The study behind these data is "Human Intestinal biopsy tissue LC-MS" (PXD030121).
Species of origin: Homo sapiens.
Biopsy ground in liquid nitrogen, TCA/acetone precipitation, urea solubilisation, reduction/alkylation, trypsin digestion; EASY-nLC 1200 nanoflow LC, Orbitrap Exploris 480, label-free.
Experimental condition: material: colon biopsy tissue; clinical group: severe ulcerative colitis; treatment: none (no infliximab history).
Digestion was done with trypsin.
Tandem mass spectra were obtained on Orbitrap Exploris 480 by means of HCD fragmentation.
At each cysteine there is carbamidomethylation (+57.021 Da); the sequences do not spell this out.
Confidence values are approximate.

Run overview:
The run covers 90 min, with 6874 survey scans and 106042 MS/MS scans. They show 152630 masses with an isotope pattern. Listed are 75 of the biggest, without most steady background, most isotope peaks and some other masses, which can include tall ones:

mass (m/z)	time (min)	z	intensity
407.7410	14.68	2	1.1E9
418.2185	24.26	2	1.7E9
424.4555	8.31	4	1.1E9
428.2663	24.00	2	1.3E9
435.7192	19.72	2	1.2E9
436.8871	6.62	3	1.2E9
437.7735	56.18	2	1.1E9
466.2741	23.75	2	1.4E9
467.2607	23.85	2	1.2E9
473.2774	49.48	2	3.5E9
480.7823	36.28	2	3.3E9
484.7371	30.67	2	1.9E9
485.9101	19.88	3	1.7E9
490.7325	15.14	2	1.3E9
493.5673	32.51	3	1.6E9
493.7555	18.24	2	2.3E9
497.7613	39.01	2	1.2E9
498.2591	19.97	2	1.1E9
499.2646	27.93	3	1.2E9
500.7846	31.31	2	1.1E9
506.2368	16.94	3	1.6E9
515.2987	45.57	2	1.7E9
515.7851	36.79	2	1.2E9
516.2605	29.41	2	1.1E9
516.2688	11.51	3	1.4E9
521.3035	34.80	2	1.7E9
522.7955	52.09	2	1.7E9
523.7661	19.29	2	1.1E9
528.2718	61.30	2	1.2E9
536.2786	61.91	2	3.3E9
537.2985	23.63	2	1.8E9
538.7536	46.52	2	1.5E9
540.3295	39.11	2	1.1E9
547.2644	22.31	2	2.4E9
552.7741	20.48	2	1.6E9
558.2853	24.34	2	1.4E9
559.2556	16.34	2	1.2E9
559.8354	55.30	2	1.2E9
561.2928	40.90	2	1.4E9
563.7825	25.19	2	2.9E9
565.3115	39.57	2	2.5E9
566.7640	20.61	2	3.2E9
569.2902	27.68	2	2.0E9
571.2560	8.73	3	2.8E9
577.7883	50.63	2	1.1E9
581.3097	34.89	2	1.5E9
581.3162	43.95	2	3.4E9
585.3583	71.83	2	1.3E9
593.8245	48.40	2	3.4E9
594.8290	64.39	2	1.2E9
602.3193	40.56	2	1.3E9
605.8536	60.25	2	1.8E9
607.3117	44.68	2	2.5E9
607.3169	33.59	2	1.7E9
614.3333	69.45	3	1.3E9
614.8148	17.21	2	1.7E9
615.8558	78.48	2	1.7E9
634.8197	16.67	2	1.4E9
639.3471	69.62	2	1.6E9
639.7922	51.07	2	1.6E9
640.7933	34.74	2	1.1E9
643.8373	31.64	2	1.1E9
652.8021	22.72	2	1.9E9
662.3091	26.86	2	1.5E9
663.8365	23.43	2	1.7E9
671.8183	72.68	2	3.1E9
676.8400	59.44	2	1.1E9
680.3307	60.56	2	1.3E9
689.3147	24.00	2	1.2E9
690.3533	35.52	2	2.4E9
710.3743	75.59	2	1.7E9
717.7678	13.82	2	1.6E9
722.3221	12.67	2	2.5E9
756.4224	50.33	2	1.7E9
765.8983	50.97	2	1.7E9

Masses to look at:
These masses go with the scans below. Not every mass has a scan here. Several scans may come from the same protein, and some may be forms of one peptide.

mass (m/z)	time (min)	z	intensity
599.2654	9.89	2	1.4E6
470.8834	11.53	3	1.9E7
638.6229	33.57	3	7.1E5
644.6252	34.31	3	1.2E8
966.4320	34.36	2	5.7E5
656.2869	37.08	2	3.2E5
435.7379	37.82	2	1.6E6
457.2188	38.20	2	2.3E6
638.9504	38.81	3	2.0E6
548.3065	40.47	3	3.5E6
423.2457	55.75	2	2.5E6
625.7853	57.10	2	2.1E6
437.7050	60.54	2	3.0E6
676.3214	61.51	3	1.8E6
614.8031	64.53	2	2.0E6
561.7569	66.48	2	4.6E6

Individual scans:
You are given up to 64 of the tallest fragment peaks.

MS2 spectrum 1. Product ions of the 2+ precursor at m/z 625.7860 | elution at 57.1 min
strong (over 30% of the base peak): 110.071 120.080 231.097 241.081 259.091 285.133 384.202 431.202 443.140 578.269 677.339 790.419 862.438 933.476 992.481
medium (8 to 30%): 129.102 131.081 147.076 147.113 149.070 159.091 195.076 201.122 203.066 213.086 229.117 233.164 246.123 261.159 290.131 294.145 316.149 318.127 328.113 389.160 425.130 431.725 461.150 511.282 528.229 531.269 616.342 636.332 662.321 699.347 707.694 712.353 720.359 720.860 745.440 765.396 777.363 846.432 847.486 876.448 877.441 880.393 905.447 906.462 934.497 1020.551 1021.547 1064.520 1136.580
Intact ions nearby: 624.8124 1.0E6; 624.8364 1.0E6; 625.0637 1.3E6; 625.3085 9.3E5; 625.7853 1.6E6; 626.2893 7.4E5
First choice: EESDIVFHFQ (high, 99%)
Matched peaks: y5 677.339, y4 578.269, y3 431.202, Imm-F 120.080, a2 231.097, b4-18 443.140, y8 992.481, internal FH 285.133, b2-18 241.081, Imm-H 110.071, internal VFH 384.202, b2 259.091, y6 790.419, internal DI 229.117, internal DI-28 201.122, y2 294.145, y7 905.447, internal SD 203.066, y1 147.076, internal VFHF 531.269, a3 318.127, internal SDI 316.149, b3-18 328.113, b4 461.150

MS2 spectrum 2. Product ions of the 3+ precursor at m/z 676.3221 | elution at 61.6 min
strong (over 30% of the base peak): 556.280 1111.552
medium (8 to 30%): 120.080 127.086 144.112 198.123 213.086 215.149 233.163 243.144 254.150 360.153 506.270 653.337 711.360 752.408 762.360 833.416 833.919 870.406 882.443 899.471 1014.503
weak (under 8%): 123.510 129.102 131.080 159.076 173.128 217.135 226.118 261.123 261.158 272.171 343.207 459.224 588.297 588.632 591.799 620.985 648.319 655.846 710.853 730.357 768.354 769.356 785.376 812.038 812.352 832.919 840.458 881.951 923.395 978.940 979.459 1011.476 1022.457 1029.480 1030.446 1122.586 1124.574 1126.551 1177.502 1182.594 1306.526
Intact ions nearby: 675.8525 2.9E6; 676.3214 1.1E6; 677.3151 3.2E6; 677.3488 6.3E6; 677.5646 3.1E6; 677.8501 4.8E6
First choice: FLNEPYLQVDFHTEM[Oxidation]K (low, 50%)
Matched peaks: Imm-F 120.080, a2 233.163, y12^2 762.360, b2 261.158, y1-18 129.102, y8 1022.457, y7 923.395

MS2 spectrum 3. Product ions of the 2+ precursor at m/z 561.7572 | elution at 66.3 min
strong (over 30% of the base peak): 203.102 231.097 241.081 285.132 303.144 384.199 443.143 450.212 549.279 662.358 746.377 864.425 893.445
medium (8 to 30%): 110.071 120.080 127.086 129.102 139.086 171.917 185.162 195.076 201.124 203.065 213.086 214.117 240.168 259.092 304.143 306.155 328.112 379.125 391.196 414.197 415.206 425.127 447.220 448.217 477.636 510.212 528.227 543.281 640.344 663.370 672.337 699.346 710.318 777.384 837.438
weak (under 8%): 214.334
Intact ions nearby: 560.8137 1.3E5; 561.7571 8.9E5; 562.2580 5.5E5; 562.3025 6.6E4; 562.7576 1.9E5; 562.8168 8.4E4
Relative to scan 1, this peptide measures about 128.06 Da lighter. Shared peaks include scan 1's b2. Moved by the same mass: scan 1's y3 to 303.144 (y2 here), y4 to 450.212 (y3 here), y5 to 549.279 (y4 here), y6 to 662.358 (y5 here), y7 to 777.384 (y6 here).
First choice: EESDIVFHF (high, 99%)
Matched peaks: y2 303.144, a2 231.097, y4 549.279, y3 450.212, y2-18 285.132, b2-18 241.081, b4-18 443.143, y7 864.425, internal VFH 384.199, y5 662.358, Imm-H 110.071, Imm-F 120.080, b2 259.092, internal SD 203.065, y6 777.384, b3-18 328.112

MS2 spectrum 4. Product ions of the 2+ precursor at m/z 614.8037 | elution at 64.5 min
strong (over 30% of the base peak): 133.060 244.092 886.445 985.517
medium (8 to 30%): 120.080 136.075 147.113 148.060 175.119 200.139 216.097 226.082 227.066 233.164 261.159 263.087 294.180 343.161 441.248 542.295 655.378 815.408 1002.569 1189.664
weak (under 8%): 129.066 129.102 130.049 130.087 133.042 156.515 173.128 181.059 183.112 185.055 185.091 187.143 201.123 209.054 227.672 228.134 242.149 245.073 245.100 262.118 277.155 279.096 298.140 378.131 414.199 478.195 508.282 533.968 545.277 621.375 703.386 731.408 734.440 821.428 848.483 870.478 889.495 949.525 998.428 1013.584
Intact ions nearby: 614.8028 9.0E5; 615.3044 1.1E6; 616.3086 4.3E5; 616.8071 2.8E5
First choice: DQVACLTFFK (high, 99%)
Matched peaks: b2 244.092, y7 886.445, y8 985.517, y6 815.408, Imm-F 120.080, b2-17 227.066, b3 343.161, y4 542.295, y3 441.248, y5 655.378, a2 216.097, y1 147.113, y2 294.180, b2-18 226.082, internal QV-28 200.139, y1-18 129.102, internal QV 228.134, y1-17 130.087, y2-17 277.155, Imm-C(cam) 133.042, b4 414.199

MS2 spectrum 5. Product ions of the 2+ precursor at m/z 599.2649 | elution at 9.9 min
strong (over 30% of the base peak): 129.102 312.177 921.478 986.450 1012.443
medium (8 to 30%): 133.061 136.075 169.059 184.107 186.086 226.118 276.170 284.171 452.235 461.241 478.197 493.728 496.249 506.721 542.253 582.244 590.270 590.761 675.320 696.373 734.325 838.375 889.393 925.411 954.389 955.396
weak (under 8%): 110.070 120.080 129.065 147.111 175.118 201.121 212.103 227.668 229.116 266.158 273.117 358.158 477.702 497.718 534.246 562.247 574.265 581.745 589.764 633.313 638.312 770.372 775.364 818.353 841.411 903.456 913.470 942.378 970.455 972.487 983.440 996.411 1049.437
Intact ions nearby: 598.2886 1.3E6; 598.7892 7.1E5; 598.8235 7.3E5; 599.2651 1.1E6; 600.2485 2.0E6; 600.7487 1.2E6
First choice: GQSSYTFDHR (high, 99%)
Matched peaks: y8 1012.443, y2 312.177, b2 186.086, y5 675.320, y6 838.375, y7 925.411, b2-17 169.059, Imm-Y 136.075, y8^2 506.721, y4 574.265, y1 175.118, Imm-H 110.070, y9-17^2 562.247, y8-18^2 497.718, b3 273.117, Imm-F 120.080

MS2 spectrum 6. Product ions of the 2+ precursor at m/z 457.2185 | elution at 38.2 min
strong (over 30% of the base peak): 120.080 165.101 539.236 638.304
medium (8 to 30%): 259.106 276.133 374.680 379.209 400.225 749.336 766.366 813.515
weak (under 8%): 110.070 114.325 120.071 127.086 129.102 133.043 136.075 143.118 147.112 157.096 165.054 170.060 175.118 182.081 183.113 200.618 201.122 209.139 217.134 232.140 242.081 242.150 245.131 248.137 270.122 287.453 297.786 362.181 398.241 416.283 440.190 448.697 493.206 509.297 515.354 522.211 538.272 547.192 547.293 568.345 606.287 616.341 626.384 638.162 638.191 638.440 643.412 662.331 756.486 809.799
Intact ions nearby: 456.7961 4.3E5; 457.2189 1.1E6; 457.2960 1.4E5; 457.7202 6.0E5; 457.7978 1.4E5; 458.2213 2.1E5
First choice: FQVCFGR (high, 99%)
Matched peaks: y5 638.304, Imm-F 120.080, y4 539.236, b2 276.133, y6-17 749.336, y6 766.366, b2-17 259.106, y3 379.209, y1 175.118, y2 232.140, Imm-C(cam) 133.043, y4-17 522.211, y3-17 362.181, y4^2 270.122, a2 248.137

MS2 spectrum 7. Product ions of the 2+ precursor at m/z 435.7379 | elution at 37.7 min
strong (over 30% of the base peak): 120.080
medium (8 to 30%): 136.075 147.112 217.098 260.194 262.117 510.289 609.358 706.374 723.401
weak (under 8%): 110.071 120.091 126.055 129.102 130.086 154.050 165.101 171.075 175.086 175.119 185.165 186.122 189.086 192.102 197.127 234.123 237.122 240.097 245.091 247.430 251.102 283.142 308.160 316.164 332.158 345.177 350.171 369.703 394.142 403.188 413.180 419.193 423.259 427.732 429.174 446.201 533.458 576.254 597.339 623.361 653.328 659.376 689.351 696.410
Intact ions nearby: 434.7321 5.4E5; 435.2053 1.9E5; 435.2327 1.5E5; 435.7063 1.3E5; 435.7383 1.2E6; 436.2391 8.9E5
First choice: FNVSYLK (high, 99%)
Matched peaks: Imm-F 120.080, y5 609.358, y6 723.401, b2 262.117, y4 510.289, y6-17 706.374, y1 147.112, y2 260.194, Imm-Y 136.075, b2-17 245.091, y1-18 129.102, y3 423.259, y1-17 130.086, a2 234.123, internal VSY-18 332.158, internal VSY 350.171, internal SY 251.102

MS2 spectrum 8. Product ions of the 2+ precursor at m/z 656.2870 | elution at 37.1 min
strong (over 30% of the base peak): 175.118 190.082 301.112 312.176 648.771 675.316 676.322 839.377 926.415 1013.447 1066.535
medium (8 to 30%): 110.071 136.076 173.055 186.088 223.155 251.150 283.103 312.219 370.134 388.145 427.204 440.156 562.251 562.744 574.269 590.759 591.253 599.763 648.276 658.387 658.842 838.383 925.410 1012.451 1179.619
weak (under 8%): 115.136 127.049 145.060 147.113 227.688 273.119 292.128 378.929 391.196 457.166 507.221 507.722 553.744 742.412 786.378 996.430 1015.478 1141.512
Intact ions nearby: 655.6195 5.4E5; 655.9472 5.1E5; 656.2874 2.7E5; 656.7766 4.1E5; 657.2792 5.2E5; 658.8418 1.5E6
Compared with scan 5, this peptide measures about 114.04 Da heavier. Recurring here: scan 5's y1, y2, y4, y5, y6, y7 and y8.
First choice: NGQSSYTFDHR (high, 99%)
Matched peaks: y2 312.176, y5 675.316, y1 175.118, y7 925.410, y8 1012.451, y6 838.383, y4 574.269, Imm-Y 136.076, Imm-H 110.071, b3-17 283.103, y10-17^2 590.759, b4-17 370.134, y3 427.204, internal GQS 273.119, b5-17 457.166

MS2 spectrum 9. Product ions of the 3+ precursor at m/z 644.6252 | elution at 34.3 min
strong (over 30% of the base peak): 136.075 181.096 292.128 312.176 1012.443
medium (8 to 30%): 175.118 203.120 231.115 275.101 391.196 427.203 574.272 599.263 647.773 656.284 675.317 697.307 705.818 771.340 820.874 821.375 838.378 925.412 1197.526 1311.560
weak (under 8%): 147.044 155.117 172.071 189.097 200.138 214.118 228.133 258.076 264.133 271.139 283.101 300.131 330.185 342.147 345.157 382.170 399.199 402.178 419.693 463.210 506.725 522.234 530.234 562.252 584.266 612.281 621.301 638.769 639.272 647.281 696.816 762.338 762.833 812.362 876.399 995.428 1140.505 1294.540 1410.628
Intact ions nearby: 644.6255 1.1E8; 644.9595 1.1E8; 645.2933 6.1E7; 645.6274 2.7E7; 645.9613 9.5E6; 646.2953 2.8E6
Compared with scan 8, the neutral mass is about 620.29 Da heavier. Recurring here: scan 8's y1, y2, y3, y4, y5, y6, y7 and y8.
First choice: YQVMVNGQSSYTFDHR (high, 99%)
Matched peaks: Imm-Y 136.075, b2 292.128, y2 312.176, y8 1012.443, y5 675.317, internal VM 231.115, y14^2 isotope 821.375, y11^2 656.284, y7 925.412, b3 391.196, b2-17 275.101, y14^2 820.874, y6 838.378, y12^2 705.818, y13^2 771.340, y11 1311.560, internal VM-28 203.120, y10 1197.526, y4 574.272, y1 175.118, y11-17^2 647.773, y3 427.203, y12-17^2 697.307, y10^2 599.263, y14-17^2 812.362, y9 1140.505, y13-17^2 762.833, internal NGQ 300.131, y15-17^2 876.399, y12 1410.628, b4 522.234, y12-18^2 696.816, a2 264.133, b5 621.301, y11-17 1294.540, internal VMV 330.185, internal MVNG 402.178, internal MVN 345.157, internal VN 214.118, y6^2 419.693, y8^2 506.725, y11-18^2 647.281, y7^2 463.210, y13-18^2 762.338, internal VNG 271.139, internal QV-28 200.138, internal QV 228.133, internal NG 172.071, internal VNGQ 399.199

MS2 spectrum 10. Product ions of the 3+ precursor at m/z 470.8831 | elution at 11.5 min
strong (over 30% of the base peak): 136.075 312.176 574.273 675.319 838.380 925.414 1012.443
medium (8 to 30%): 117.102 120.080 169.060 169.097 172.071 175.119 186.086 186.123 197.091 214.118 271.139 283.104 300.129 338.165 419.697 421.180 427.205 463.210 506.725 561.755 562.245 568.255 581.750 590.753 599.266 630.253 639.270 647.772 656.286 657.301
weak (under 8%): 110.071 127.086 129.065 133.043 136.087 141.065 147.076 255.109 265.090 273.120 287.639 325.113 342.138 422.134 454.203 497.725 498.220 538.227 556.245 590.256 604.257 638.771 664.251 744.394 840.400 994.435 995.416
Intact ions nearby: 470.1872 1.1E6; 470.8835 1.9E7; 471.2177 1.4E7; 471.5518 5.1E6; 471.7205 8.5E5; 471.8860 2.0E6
Compared with scan 8, the neutral mass is about 99.07 Da heavier. Recurring here: that scan's y1, y2, y3, y4, y5, y6, y7 and y8.
First choice: VNGQSSYTFDHR (high, 99%)
Matched peaks: y2 312.176, y8 1012.443, y5 675.319, Imm-Y 136.075, y6 838.380, y4 574.273, y7 925.414, internal GQ 186.086, y11-17^2 647.772, b2-17 197.091, y8^2 506.725, b2 214.118, Imm-F 120.080, y1 175.119, y10^2 599.266, y3 427.205, y11^2 656.286, y9-17^2 562.245, internal NGQ 300.129, b3 271.139, y6^2 419.697, internal NG 172.071, a2 186.123, y10-17^2 590.753, y7^2 463.210, y5^2 338.165, y9-18^2 561.755, y5-18 657.301, y7-18^2 454.203, y8-18^2 497.725, y8-18 994.435, internal GQS 273.120, internal GQS-18 255.109, y8-17 995.416, y10-18^2 590.256, Imm-H 110.071, y4^2 287.639

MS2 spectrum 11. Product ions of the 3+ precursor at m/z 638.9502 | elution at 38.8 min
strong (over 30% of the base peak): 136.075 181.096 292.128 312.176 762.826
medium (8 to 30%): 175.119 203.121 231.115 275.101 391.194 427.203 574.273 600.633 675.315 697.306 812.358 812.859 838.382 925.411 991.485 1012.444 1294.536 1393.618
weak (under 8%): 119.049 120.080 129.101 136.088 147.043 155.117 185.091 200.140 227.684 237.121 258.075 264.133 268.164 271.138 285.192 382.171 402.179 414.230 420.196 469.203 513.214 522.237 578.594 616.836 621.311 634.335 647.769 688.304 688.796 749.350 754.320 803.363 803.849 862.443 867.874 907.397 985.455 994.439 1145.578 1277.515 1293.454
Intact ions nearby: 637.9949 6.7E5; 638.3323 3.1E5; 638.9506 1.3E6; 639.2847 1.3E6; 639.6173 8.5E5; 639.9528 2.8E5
First choice: YQVMVN[Ammonia-loss]GQSSYTFDHR (low, 45%); or YQVMVNGQ[Ammonia-loss]SSYTFDHR (very low, 30%)
The peaks do not settle the modification site.
Matched peaks for the first candidate: Imm-Y 136.075, b2 292.128, y13^2 762.826, y2 312.176, y14^2 isotope 812.859, y5 675.315, y12^2 697.306, y14^2 812.358, y8 1012.444, internal VM-28 203.121, y7 925.411, y6 838.382, y4 574.273, y12 1393.618, b2-17 275.101, y11 1294.536, internal VM 231.115, b3 391.194, y3 427.203, y1 175.119, internal VN[Ammonia-loss]GQ 382.171, y11^2 647.769, y15-17^2 867.874, y12-17^2 688.796, y13-17^2 754.320, y14-17^2 803.849, y14-18^2 803.363, y8-18 994.439, a2 264.133, y11-17 1277.515, b5 621.311, b4 522.237, y7-18 907.397, Imm-F 120.080, y12-18^2 688.304

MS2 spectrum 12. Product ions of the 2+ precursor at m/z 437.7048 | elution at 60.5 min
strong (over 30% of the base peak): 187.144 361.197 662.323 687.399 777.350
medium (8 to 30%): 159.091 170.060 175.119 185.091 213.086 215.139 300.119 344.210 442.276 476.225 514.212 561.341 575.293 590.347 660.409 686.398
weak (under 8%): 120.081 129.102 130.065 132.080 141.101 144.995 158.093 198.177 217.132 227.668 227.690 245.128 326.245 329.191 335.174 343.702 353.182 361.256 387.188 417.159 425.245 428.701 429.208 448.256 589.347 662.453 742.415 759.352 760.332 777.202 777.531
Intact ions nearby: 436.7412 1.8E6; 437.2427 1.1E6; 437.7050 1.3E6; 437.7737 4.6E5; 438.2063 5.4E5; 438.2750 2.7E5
First choice: not identified

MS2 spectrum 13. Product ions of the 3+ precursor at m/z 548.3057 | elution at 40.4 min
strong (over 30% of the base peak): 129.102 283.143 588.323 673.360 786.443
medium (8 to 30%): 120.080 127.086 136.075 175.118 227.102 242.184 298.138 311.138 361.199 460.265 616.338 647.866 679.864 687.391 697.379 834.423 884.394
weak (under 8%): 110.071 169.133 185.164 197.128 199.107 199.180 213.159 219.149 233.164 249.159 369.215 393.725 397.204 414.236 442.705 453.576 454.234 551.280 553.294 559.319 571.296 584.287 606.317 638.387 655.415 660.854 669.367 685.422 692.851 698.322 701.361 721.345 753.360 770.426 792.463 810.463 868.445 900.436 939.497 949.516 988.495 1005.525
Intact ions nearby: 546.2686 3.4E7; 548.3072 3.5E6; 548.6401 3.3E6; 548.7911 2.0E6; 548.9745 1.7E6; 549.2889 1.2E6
First choice: IKPEAVK[Carbamyl]M[Oxidation]VQVWR (fairly high, 90%)
Matched peaks: y4 588.323, y5 687.391, y3 460.265, internal PEA 298.138, y1 175.118, y6 834.423, y2 361.199, b2 242.184, internal PEAV 397.204, y6-64 770.426, y4-17 571.296, y11-64^2 669.367, y11-17^2 692.851, b7-17 792.463, y11^2 701.361, b6 638.387, b8-17 939.497, y7-17 988.495, y7 1005.525

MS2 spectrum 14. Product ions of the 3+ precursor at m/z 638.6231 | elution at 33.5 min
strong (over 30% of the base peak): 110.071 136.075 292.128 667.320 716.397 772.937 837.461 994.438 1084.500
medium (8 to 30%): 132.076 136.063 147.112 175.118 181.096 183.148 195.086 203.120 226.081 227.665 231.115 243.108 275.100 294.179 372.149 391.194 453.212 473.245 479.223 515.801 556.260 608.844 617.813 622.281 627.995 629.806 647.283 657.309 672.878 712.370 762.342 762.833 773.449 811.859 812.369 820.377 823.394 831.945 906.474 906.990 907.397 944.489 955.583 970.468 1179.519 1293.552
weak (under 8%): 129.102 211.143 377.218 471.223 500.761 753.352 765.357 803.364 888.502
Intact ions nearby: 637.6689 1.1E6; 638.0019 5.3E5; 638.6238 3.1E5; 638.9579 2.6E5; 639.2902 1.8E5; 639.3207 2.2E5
Against scan 9, this peptide measures about 18.01 Da lighter. Shared peaks include scan 9's b2, b3 and y1. Moved by the same mass: scan 9's y4 to 556.260, y5 to 657.309, y6 to 820.377, y7 to 907.397, y8 to 994.438.
First choice: YQVMVNGQSSYTFD[Dehydrated]HR (fairly high, 85%)
Matched peaks: Imm-Y 136.075, b2 292.128, Imm-H 110.071, y8 994.438, y6 820.377, y5 657.309, y7 907.397, b3 391.194, y10 1179.519, y4 556.260, y11 1293.552, y1 175.118, y11^2 647.283, y14^2 811.859, y13^2 762.342, b2-17 275.100, y14-17^2 803.364

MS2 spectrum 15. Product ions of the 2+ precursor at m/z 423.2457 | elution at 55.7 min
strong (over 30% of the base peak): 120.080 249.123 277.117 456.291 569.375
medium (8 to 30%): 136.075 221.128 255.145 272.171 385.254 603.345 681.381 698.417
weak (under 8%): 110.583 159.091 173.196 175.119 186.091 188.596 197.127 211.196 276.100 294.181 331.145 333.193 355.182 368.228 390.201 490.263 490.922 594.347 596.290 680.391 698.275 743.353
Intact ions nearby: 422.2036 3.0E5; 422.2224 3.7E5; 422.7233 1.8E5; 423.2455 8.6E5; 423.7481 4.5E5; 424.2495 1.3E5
First choice: FEIALPR (high, 99%)
Matched peaks: y5 569.375, Imm-F 120.080, y4 456.291, a2 249.123, b2 277.117, y6 698.417, y3 385.254, y2-17 255.145, y2 272.171, y3-17 368.228, b3 390.201, y1 175.119

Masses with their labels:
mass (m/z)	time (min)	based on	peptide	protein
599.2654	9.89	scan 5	GQSSYTFDHR	CLC
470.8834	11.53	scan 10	VNGQSSYTFDHR	CLC
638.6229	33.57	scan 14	YQVMVNGQSSYTFD[Dehydrated]HR	CLC
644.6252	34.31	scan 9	YQVMVNGQSSYTFDHR	CLC
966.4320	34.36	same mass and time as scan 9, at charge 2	YQVMVNGQSSYTFDHR	CLC
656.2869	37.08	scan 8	NGQSSYTFDHR	CLC
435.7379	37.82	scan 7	FNVSYLK	CLC
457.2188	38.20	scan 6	FQVCFGR	CLC
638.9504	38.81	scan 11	YQVMVN[Ammonia-loss]GQSSYTFDHR (only a guess)	CLC, if the peptide is right
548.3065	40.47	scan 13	IKPEAVK[Carbamyl]M[Oxidation]VQVWR	CLC
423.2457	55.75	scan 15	FEIALPR	CDCP1
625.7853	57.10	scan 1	EESDIVFHFQ	CLC
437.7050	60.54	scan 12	no label	-
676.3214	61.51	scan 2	FLNEPYLQVDFHTEM[Oxidation]K (uncertain)	CLC, if the peptide is right
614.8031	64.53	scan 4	DQVACLTFFK	CDCP1
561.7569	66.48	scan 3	EESDIVFHF	CLC

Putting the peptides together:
- Scans 1, 3, 5, 6, 7, 8, 9, 10, 13 and 14: 9 peptides of Galectin-10 (CLC, Q05315). These scans cover residues 46-60, 100-128 and 135-141 of its 142 residues. Scans 2 and 11 may belong here too.
- Scans 4 and 15: 2 peptides of CUB domain-containing protein 1 (CDCP1, Q9H5V8). These scans cover residues 30-36 and 583-592 of its 836 residues.